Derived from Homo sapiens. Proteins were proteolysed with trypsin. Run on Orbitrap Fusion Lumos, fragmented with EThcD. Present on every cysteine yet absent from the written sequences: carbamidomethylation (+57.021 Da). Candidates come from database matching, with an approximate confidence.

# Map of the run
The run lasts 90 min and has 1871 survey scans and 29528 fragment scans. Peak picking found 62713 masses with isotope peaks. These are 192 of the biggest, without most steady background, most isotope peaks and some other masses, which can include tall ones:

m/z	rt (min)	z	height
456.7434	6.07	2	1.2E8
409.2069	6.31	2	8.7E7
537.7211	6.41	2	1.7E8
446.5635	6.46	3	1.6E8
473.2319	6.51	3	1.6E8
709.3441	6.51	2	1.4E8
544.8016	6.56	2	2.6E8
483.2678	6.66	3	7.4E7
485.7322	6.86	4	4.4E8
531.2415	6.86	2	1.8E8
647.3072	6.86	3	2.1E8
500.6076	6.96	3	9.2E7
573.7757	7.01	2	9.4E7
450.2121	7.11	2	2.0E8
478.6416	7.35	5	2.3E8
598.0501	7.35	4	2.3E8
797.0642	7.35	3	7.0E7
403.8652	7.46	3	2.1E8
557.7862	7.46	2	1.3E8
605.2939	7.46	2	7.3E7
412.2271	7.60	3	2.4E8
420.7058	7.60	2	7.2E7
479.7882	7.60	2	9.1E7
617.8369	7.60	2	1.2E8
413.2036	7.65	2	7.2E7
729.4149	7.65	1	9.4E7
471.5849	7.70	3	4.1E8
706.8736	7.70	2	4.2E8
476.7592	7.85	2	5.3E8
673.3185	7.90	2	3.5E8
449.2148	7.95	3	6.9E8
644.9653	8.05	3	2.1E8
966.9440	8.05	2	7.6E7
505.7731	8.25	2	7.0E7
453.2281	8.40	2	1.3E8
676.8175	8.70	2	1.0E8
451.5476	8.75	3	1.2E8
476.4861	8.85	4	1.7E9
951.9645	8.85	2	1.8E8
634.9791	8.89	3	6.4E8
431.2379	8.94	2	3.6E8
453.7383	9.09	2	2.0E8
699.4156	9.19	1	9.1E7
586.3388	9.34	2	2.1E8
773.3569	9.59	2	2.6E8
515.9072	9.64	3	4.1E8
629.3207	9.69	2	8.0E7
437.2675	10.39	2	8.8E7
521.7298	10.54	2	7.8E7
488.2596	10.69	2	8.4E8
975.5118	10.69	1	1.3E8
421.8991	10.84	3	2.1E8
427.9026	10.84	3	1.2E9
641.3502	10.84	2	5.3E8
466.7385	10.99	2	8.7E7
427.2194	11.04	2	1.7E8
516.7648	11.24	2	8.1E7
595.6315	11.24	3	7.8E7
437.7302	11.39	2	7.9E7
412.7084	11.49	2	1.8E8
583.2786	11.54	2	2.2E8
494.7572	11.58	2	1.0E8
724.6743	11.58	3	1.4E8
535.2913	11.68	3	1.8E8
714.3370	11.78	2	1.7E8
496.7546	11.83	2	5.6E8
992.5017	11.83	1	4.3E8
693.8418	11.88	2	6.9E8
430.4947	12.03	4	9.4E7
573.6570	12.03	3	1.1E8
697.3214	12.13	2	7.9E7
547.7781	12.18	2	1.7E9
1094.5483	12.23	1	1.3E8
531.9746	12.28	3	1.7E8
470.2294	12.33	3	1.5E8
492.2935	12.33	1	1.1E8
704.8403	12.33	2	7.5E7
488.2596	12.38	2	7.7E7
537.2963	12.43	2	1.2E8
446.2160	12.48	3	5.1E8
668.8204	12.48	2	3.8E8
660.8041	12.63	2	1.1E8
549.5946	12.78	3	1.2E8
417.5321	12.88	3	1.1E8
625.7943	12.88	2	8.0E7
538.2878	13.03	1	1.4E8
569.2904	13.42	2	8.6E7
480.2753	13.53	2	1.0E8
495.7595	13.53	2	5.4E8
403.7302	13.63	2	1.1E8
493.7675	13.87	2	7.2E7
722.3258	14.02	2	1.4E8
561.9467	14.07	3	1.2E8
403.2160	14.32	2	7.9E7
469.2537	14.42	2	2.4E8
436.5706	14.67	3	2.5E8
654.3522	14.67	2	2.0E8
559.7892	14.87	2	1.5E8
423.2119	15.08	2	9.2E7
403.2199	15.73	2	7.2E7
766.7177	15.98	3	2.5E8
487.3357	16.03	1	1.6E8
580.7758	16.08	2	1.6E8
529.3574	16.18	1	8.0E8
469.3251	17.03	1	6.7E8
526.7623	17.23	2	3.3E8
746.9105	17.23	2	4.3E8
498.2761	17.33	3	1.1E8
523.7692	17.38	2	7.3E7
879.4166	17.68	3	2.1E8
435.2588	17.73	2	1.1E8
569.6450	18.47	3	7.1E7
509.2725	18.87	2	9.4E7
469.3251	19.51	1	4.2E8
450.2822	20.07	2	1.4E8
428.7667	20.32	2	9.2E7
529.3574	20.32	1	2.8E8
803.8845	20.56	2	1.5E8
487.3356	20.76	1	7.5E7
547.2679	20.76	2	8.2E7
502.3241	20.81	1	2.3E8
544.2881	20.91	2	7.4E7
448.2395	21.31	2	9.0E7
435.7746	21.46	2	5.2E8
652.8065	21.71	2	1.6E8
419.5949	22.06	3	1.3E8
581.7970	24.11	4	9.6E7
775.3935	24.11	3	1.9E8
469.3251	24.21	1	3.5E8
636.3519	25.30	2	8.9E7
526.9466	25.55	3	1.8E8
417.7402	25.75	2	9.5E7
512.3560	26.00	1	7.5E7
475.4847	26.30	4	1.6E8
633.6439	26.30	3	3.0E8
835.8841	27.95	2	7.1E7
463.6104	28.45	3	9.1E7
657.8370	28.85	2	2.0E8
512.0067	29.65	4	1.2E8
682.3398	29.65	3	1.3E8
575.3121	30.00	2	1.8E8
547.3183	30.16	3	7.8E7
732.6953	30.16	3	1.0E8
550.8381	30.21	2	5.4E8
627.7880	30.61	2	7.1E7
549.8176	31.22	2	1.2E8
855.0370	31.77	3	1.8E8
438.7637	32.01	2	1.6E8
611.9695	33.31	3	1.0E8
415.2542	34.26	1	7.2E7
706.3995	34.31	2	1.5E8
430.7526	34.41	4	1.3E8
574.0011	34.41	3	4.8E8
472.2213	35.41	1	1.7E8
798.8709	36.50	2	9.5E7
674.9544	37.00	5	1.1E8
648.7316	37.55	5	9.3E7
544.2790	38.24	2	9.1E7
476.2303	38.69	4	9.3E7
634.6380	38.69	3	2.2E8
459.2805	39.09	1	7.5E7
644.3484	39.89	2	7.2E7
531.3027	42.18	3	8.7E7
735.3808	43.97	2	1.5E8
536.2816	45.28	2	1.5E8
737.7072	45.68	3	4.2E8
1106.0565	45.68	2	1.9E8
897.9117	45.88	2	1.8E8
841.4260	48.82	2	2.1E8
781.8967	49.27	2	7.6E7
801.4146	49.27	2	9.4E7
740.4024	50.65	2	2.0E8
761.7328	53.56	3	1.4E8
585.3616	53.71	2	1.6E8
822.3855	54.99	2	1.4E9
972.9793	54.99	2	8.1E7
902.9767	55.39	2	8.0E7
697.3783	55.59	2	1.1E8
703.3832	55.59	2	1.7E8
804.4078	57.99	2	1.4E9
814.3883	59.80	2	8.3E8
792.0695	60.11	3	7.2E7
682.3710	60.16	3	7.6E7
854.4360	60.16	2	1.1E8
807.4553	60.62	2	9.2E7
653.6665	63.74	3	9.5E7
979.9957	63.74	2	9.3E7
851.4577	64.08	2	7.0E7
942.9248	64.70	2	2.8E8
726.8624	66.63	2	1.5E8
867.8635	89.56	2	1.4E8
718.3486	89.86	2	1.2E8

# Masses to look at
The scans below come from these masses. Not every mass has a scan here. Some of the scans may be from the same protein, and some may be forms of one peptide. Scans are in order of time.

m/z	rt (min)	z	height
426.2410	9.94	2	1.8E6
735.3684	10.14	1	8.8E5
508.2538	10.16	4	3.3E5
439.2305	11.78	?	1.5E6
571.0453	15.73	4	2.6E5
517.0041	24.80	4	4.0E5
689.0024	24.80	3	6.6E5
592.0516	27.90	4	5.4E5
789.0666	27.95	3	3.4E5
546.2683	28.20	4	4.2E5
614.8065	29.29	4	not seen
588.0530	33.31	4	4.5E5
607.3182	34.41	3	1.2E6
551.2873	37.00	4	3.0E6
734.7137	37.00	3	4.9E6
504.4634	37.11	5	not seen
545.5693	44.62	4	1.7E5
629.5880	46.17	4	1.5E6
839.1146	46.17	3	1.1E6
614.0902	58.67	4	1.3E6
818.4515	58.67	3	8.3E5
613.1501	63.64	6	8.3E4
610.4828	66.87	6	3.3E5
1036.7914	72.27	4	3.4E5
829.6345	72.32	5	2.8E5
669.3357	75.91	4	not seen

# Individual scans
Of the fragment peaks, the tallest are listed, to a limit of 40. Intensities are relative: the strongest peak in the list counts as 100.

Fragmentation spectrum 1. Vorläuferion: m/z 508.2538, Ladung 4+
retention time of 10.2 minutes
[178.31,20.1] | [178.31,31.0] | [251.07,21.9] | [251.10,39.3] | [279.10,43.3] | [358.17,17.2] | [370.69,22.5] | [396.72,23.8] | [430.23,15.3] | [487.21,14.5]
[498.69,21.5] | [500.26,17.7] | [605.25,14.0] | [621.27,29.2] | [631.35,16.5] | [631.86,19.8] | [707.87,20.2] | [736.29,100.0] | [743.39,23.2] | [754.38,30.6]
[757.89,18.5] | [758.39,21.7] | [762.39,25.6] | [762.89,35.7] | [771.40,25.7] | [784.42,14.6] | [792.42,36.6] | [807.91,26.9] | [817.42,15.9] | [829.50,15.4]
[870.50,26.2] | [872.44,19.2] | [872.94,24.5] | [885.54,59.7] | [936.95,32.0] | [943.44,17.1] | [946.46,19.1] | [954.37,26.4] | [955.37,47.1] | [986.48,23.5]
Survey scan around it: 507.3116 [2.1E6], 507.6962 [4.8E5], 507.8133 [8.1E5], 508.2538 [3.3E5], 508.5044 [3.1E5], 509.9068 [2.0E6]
What each peak is: {"y12++": 757.89, "z15++": 943.44, "c6": 817.42, "c7": 946.46, "c11++": 707.87, "c12++": 743.39, "c13++": 807.91, "c14++": 872.44, "c15++": 936.95, "y12++ isotope": 758.39, "c14++ isotope": 872.94}
Top hit: KEEERQEALRQAEEER, 99%
From: Complexin-1 (CPLX1, O14810)

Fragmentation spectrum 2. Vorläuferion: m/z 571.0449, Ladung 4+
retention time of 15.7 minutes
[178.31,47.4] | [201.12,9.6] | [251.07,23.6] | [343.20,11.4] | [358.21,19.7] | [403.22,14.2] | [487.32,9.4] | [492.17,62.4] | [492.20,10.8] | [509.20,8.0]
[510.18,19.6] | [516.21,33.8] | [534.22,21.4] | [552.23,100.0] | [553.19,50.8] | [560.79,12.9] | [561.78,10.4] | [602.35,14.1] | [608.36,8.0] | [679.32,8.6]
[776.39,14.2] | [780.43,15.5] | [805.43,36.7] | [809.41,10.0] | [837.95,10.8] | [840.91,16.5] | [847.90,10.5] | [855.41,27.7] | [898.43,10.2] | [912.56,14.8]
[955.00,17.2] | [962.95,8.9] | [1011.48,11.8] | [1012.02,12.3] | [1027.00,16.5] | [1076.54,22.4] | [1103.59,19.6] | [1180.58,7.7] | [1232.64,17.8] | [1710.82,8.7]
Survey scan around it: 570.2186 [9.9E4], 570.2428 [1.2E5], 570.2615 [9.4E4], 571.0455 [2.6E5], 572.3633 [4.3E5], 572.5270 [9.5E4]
What each peak is: {"z14++": 776.39, "z15++": 840.91, "z16++": 898.43, "z17++": 962.95, "z18++": 1027.00, "c4": 487.32, "c5": 602.35, "c10": 1103.59, "c11": 1232.64, "c14++": 780.43, "c15++": 837.95, "c17++": 955.00, "c18++": 1012.02, "c19++": 1076.54, "z10+H": 1180.58}
Top hit: LVKEDEVVSSEKAKDSFNEK, 99%
From: Reticulon-4 (RTN4, Q9NQC3)

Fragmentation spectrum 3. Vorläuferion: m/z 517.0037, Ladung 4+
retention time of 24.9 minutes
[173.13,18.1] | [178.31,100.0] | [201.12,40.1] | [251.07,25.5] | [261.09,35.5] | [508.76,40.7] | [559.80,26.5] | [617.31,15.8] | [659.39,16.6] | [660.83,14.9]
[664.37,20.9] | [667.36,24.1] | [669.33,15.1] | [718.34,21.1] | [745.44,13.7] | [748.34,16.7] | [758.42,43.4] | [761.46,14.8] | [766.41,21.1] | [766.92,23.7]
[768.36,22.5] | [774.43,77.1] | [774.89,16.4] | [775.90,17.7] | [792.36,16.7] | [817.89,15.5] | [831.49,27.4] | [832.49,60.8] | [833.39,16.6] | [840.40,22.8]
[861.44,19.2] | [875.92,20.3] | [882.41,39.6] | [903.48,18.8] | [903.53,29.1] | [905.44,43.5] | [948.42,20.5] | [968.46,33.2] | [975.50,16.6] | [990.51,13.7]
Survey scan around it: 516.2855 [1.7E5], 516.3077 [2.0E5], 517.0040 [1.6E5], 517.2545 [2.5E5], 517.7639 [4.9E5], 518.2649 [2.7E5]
What each peak is: {"z9": 833.39, "z10": 948.42, "z15++": 768.36, "z16++": 817.89, "z17++": 882.41, "c5": 659.39, "c7": 861.44, "c9++": 559.80, "c10++": 617.31, "c11++": 660.83, "c12++": 718.34, "c14++": 840.40, "c15++": 875.92, "c18++": 968.46}
Top hit: VWEVKDSKEDSDMLAAGGK, 99%
From: Reticulon-4 (RTN4, Q9NQC3)

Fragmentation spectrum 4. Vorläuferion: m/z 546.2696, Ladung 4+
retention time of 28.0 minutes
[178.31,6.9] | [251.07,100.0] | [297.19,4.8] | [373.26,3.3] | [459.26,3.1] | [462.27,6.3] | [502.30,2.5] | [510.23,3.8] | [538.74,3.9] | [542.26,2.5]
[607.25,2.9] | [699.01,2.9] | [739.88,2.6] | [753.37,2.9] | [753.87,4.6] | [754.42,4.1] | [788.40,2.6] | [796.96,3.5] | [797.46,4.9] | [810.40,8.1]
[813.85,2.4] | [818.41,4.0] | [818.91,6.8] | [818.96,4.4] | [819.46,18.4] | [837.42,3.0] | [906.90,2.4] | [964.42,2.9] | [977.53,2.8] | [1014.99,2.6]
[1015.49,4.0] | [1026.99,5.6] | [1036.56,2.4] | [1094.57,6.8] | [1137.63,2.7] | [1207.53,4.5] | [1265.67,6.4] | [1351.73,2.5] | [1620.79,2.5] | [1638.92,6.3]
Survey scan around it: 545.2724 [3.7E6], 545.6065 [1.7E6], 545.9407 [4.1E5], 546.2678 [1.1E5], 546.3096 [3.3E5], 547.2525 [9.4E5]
What each peak is: {"y13++": 739.88, "y14++": 788.40, "z15++": 837.42, "z18++": 1014.99, "b5": 607.25, "c4": 510.23, "c10": 1207.53, "c18++": 1026.99, "z9+H": 977.53, "z18++ isotope": 1015.49}
Top hit: HEPENPPPYEEAMSVSLKK, 90%
From: Reticulon-4 (RTN4, Q9NQC3)

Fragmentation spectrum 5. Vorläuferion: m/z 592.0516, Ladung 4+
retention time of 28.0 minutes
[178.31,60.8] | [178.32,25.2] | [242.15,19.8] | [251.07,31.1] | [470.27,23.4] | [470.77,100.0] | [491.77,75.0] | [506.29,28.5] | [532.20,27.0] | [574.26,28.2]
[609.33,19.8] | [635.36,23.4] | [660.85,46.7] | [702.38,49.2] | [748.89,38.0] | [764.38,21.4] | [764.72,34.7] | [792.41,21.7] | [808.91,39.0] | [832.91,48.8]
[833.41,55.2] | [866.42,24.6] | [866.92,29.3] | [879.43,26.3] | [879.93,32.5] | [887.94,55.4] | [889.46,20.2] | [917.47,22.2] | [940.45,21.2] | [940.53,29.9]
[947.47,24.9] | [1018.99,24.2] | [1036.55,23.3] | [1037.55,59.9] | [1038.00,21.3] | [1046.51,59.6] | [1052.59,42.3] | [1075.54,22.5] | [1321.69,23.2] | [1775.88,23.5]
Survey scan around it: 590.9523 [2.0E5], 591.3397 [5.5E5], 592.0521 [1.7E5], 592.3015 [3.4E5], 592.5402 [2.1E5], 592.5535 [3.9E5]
What each peak is: {"z6": 635.36, "z12++": 660.85, "z15++": 832.91, "z16++": 889.46, "z20++": 1075.54, "c7": 702.38, "c9": 917.47, "c10": 1046.51, "c15++": 808.91, "c16++": 866.42, "c19++": 1018.99, "z12+H": 1321.69, "z15++ isotope": 833.41, "c16++ isotope": 866.92}
Top hit: QATVGDINTERPGM[Oxidation]LDFTGKAK, 90%
From: Acyl-CoA-binding protein (DBI, P07108)

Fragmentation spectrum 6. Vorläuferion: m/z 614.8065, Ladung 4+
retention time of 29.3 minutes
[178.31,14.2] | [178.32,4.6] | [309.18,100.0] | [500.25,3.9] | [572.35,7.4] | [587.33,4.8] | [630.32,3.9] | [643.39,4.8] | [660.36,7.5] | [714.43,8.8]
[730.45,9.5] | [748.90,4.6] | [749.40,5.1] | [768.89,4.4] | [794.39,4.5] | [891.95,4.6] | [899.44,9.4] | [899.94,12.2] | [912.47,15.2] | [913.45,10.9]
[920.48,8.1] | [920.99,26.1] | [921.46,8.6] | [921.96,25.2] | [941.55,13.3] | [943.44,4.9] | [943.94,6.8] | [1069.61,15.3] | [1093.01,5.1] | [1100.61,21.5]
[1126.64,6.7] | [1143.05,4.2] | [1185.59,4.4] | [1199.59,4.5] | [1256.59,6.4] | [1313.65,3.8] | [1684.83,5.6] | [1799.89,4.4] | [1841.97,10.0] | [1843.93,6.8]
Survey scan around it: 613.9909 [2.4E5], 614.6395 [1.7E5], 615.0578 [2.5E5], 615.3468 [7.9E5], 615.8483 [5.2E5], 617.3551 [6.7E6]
What each peak is: {"z5": 660.36, "z15++": 943.44, "z18++": 1093.01, "c5": 572.35, "c6": 643.39, "c15++": 899.44, "y7-NH3": 921.46, "c15++ isotope": 899.94, "z15++ isotope": 943.94}
Top hit: RVAVEAPM[Oxidation]REEYADFKPFER, 60%
From: Reticulon-4 (RTN4, Q9NQC3), if the peptide is right

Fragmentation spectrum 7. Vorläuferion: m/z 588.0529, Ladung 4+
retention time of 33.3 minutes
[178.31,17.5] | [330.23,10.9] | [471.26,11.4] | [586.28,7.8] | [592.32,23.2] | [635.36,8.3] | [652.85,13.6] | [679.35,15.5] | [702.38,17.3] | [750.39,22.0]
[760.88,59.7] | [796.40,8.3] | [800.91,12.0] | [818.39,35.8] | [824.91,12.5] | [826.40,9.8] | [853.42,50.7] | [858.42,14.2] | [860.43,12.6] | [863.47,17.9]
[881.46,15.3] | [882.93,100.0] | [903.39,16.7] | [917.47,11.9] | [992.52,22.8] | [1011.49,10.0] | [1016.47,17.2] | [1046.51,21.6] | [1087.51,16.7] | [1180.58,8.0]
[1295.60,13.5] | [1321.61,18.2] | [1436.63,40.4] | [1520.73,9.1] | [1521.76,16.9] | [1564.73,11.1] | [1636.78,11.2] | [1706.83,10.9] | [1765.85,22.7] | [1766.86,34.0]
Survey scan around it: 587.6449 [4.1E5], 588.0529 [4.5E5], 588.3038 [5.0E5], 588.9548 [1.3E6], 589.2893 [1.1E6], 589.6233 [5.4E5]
Relative to scan 5, the neutral mass is about 15.99 Da lighter. Recurring here: scan 5's c7, c9, c10 and z6. Moved by the same mass, divided by the ion's charge: scan 5's c15++ to 800.91, c16++ to 858.42, z12++ to 652.85, z15++ to 824.91, z16++ to 881.46.
What each peak is: {"z3": 330.23, "z6": 635.36, "z7": 750.39, "z8": 863.47, "z12++": 652.85, "z15++": 824.91, "z16++": 881.46, "c7": 702.38, "c9": 917.47, "c10": 1046.51, "c15++": 800.91, "c16++": 858.42, "y9-H2O": 992.52}
Top hit: QATVGDINTERPGMLDFTGKAK, 90%
From: Acyl-CoA-binding protein (DBI, P07108)

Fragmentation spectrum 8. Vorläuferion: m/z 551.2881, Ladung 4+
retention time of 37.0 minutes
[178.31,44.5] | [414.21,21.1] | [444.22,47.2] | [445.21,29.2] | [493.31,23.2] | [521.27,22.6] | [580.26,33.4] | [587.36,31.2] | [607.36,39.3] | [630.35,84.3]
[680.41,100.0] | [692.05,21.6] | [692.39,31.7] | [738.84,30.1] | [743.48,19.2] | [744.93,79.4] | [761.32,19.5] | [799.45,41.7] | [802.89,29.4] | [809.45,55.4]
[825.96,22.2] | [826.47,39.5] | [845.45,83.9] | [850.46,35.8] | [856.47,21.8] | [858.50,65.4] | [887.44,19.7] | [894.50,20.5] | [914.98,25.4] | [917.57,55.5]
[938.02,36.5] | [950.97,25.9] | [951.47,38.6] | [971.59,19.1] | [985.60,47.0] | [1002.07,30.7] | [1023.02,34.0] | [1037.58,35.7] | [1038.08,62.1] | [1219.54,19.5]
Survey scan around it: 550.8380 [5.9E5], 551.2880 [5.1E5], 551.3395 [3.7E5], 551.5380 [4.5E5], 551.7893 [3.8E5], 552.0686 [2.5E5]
What each peak is: {"y13++": 738.84, "y14++": 802.89, "z7": 761.32, "z8++": 445.21, "z17++": 950.97, "c7": 743.48, "c9": 985.60, "c16++": 850.46, "c17++": 914.98, "c19++": 1023.02, "z11+H": 1219.54, "z17++ isotope": 951.47}
Top hit: LATALQKLEEAEKAADESER, 90%
From: Tropomyosin alpha-4 chain (TPM4, P67936) (or a close relative)

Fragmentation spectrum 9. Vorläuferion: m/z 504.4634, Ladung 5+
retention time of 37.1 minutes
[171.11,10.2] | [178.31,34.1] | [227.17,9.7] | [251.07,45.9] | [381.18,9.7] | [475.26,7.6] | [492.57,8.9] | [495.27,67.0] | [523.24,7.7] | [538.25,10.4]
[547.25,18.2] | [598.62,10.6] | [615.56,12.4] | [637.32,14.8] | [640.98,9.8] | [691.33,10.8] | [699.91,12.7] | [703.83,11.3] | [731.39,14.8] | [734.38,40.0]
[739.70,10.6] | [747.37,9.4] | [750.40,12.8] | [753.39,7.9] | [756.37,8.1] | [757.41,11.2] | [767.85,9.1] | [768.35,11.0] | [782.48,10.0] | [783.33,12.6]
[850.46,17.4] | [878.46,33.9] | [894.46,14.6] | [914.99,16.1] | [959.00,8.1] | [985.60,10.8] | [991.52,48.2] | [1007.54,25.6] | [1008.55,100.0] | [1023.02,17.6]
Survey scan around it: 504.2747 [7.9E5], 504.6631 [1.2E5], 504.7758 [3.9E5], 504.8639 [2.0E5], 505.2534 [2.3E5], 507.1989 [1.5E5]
Against scan 8, this peptide measures about 316.16 Da heavier. The peaks in common include that scan's c9, c16++, c17++ and c19++.
What each peak is: {"y10++": 547.25, "y17+++": 640.98, "z4": 475.26, "z6": 691.33, "z14++": 767.85, "z20+++": 739.70, "c9": 985.60, "c16++": 850.46, "c17++": 914.99, "c19++": 1023.02, "c20+++": 734.38, "c21+++": 753.39, "y10-H2O++": 538.25, "z14++ isotope": 768.35}
Top hit: LATALQKLEEAEKAADESERGMK, 90%
From: Tropomyosin alpha-4 chain (TPM4, P67936) (or a close relative)

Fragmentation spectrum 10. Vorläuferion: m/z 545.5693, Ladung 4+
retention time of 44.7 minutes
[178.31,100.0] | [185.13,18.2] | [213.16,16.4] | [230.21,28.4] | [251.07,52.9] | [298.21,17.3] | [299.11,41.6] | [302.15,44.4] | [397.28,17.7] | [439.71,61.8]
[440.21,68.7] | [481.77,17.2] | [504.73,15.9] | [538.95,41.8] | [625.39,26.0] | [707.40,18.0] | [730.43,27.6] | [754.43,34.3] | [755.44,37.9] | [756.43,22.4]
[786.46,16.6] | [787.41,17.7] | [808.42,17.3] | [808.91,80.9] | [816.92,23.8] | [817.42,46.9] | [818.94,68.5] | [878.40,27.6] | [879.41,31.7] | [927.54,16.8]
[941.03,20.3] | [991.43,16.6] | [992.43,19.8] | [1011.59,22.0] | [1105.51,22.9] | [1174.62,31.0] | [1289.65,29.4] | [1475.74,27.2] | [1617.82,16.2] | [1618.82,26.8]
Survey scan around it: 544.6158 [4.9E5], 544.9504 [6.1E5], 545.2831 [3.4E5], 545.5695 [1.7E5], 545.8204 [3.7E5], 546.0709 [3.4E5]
What each peak is: {"z7": 756.43, "c7": 730.43, "c14++": 786.46, "c17++": 927.54, "c19++": 1011.59}
Top hit: LIGNMALLPIRSQFKGPAPR, 90%
From: Actin-related protein 2/3 complex subunit 3 (ARPC3, O15145)

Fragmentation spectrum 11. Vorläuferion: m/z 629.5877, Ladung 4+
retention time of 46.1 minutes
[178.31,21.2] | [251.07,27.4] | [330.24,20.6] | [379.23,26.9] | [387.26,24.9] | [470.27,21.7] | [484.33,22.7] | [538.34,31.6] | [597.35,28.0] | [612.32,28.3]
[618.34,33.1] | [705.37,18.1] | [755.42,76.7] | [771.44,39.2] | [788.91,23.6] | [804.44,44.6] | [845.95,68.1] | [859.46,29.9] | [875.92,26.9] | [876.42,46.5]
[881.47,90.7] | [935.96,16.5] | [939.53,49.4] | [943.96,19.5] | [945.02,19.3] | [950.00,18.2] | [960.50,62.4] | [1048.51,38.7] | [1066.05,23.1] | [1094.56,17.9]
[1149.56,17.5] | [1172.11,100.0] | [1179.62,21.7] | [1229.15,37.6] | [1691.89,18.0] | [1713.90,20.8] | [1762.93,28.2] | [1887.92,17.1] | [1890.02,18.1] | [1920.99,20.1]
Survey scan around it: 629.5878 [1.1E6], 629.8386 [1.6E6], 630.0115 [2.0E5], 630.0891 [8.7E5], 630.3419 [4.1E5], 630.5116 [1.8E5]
What each peak is: {"y4": 484.33, "y7": 771.44, "y9": 939.53, "y9++": 470.27, "z5": 597.35, "z7": 755.42, "z18++": 950.00, "z23++": 1172.11, "b15++": 788.91, "c2": 330.24, "c3": 387.26, "c6": 618.34, "c7": 705.37, "c8": 804.44, "c10": 1048.51, "c11": 1149.56, "c16++": 845.95, "c17++": 881.47, "c19++": 960.50, "c23++": 1179.62, "z16+H": 1713.90}
Top hit: RRGSSGSVDETLFALPAASEPVIR, 99%
From: Reticulon-4 (RTN4, Q9NQC3)

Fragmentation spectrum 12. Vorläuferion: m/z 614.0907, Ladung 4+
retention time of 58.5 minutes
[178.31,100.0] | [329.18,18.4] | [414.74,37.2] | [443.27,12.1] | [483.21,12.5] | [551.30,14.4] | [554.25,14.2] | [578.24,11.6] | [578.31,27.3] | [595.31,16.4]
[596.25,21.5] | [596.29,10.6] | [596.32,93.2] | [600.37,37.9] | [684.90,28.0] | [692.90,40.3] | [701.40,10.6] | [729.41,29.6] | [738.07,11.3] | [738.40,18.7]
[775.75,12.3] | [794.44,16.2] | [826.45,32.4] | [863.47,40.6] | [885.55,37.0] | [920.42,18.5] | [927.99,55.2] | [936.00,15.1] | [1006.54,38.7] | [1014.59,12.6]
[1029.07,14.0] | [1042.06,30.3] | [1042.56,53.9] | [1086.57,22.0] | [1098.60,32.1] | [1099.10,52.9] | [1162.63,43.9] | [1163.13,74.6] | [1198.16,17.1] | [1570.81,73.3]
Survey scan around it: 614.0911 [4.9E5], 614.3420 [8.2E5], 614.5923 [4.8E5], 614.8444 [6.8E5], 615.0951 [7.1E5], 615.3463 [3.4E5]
What each peak is: {"y12++": 692.90, "y16++": 936.00, "y19+++": 738.07, "z4": 443.27, "z12++": 684.90, "z15++": 863.47, "z16++": 927.99, "c5": 600.37, "c6": 729.41, "c9": 1086.57, "c13": 1570.81, "c17++": 1006.54, "c18++": 1042.06, "c19++": 1098.60, "c20++": 1162.63, "z8+H": 885.55, "z9+H": 1014.59, "y19+++ isotope": 738.40, "c18++ isotope": 1042.56, "c19++ isotope": 1099.10, "c20++ isotope": 1163.13}
Top hit: IQLVEEELDRAQERLATALQK, 90%
From: Tropomyosin alpha-4 chain (TPM4, P67936) (or a close relative)

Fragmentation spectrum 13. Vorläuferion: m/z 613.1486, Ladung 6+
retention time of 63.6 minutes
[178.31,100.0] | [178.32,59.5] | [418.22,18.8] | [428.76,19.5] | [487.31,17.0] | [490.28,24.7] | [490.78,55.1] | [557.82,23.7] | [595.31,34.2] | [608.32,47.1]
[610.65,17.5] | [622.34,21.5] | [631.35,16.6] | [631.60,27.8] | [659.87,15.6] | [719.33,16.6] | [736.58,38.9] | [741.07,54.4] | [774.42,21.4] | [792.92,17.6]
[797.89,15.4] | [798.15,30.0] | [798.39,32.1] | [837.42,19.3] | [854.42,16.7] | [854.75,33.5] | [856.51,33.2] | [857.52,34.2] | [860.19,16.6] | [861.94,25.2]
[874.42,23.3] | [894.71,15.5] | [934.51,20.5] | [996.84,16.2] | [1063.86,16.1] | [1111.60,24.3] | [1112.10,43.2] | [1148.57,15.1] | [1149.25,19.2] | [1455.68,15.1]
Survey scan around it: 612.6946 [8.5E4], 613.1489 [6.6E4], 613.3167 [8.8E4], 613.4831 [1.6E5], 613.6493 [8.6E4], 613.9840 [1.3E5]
What each peak is: {"z4": 487.31, "z10++": 557.82, "z11++": 622.34, "z19+++": 741.07, "b12++": 719.33, "c3": 418.22, "c21+++": 854.42, "c21+++ isotope": 854.75}
Top hit: RM[Oxidation]PCAEDYLSVVLNQLCVLHEKTPVSDRVTK, 60%
From: Albumin (ALB, P02768), if the peptide is right

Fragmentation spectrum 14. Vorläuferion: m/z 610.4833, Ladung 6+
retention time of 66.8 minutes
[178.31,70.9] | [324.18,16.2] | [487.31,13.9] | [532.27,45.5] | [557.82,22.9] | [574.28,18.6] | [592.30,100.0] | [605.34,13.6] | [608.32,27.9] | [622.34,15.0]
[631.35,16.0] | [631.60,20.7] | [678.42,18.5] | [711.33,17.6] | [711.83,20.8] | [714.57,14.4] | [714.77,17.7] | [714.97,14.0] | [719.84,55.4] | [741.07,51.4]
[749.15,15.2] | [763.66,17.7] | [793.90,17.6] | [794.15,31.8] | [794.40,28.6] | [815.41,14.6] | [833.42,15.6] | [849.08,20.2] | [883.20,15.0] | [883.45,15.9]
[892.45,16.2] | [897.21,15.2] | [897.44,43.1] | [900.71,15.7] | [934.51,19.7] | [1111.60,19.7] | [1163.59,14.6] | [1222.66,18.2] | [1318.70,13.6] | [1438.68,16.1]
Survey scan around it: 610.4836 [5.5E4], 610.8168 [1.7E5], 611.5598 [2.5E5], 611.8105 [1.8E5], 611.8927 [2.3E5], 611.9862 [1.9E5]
What each peak is: {"z4": 487.31, "z10++": 557.82, "z11++": 622.34, "z19+++": 741.07, "b12++": 711.33, "c12": 1438.68, "c12++": 719.84, "c15++": 897.44, "c21+++": 849.08, "b12++ isotope": 711.83}
Top hit: RMPCAEDYLSVVLNQLCVLHEKTPVSDRVTK, 60%
From: Albumin (ALB, P02768), if the peptide is right

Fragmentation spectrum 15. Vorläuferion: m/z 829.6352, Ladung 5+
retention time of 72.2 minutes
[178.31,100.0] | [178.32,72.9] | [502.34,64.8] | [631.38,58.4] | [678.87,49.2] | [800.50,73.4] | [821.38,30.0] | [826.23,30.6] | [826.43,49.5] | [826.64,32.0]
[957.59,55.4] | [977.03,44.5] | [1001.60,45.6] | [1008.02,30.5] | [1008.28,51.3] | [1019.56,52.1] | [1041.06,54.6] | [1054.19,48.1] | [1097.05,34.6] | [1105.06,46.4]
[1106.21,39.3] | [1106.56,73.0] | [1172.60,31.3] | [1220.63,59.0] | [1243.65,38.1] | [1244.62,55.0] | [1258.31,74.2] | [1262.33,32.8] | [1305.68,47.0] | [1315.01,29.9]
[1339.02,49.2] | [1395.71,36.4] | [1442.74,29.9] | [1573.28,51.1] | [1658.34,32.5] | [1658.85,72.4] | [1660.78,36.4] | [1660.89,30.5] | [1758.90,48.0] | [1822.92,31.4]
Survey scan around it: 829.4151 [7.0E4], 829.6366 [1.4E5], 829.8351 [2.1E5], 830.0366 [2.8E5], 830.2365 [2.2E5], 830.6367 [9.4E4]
What each peak is: {"y19++": 1105.06, "y28+++": 1054.19, "z19++": 1097.05, "c5": 502.34, "c6": 631.38, "c9": 1001.60, "c12++": 678.87, "c18++": 977.03, "c19++": 1041.06, "c22++": 1220.63, "c26++": 1442.74, "c30++": 1658.34, "c34+++": 1262.33, "c36+++": 1339.02, "p-NH3^5": 826.23, "p-NH3^5 isotope": 826.43, "p-NH3^5 2nd isotope": 826.64, "c30++ isotope": 1658.85}
Top hit: VSGIKEEIKEPENINAALQETEAPYISIACDLIKETK, 90%
From: Reticulon-4 (RTN4, Q9NQC3)

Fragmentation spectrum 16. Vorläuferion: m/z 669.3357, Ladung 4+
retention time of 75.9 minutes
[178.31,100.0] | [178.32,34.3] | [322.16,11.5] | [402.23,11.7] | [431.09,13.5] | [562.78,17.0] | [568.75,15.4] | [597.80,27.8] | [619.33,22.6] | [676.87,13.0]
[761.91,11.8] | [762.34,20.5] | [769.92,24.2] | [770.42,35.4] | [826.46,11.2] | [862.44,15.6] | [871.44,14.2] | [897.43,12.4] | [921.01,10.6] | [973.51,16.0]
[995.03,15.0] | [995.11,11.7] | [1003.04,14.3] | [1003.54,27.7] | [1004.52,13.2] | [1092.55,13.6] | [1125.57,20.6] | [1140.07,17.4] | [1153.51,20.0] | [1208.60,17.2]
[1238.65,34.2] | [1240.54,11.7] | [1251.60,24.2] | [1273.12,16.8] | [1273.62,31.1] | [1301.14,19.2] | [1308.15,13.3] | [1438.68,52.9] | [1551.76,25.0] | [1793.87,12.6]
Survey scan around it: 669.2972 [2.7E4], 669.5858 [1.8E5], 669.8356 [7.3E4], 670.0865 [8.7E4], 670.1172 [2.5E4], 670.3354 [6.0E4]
What each peak is: {"y11++": 676.87, "y13++": 769.92, "y14++": 826.46, "z9++": 562.78, "z10++": 619.33, "z13++": 761.91, "z21++": 1251.60, "b9++": 568.75, "c3": 402.23, "c6": 762.34, "c9": 1153.51, "c10": 1240.54, "c12": 1438.68, "c13": 1551.76, "c15": 1793.87, "c15++": 897.43, "c19++": 1140.07, "c20++": 1208.60, "c21++": 1273.12, "z9+H": 1125.57, "z10+H": 1238.65, "y13++ isotope": 770.42, "c21++ isotope": 1273.62}
Top hit: RMPCAEDYLSVVLNQLCVLHEK, 99%
From: Albumin (ALB, P02768)

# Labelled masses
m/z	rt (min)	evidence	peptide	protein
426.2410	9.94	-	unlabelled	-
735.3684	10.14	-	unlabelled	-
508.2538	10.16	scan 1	KEEERQEALRQAEEER	CPLX1
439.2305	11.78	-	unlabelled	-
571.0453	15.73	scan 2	LVKEDEVVSSEKAKDSFNEK	RTN4
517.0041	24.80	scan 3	VWEVKDSKEDSDMLAAGGK	RTN4
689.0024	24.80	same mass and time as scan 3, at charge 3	VWEVKDSKEDSDMLAAGGK	RTN4
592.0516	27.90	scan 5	QATVGDINTERPGM[Oxidation]LDFTGKAK	DBI
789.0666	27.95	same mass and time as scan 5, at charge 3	QATVGDINTERPGM[Oxidation]LDFTGKAK	DBI
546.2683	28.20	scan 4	HEPENPPPYEEAMSVSLKK	RTN4
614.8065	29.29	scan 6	RVAVEAPM[Oxidation]REEYADFKPFER (uncertain)	RTN4, if the peptide is right
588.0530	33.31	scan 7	QATVGDINTERPGMLDFTGKAK	DBI
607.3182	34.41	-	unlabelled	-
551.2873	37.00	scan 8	LATALQKLEEAEKAADESER	TPM4 (or a close relative)
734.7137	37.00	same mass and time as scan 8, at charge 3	LATALQKLEEAEKAADESER	TPM4 (or a close relative)
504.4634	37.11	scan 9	LATALQKLEEAEKAADESERGMK	TPM4 (or a close relative)
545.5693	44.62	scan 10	LIGNMALLPIRSQFKGPAPR	ARPC3
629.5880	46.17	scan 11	RRGSSGSVDETLFALPAASEPVIR	RTN4
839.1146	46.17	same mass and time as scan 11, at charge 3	RRGSSGSVDETLFALPAASEPVIR	RTN4
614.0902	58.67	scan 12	IQLVEEELDRAQERLATALQK	TPM4 (or a close relative)
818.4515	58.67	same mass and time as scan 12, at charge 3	IQLVEEELDRAQERLATALQK	TPM4 (or a close relative)
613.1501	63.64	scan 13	RM[Oxidation]PCAEDYLSVVLNQLCVLHEKTPVSDRVTK (uncertain)	ALB, if the peptide is right
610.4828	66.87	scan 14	RMPCAEDYLSVVLNQLCVLHEKTPVSDRVTK (uncertain)	ALB, if the peptide is right
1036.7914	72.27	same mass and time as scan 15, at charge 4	VSGIKEEIKEPENINAALQETEAPYISIACDLIKETK	RTN4
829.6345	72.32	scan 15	VSGIKEEIKEPENINAALQETEAPYISIACDLIKETK	RTN4
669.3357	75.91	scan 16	RMPCAEDYLSVVLNQLCVLHEK	ALB

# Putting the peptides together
- Scans 2, 3, 4, 11 and 15: 5 peptides of Reticulon-4 (RTN4, Q9NQC3). These scans cover residues 178-201, 353-372, 393-411 and 651-706 of its 1192 residues. Scan 6 may belong here too.
- Scans 8, 9 and 12: 3 peptides of Tropomyosin alpha-4 chain (TPM4, P67936). These scans cover residues 56-92 of its 248 residues. Each could also come from a close relative.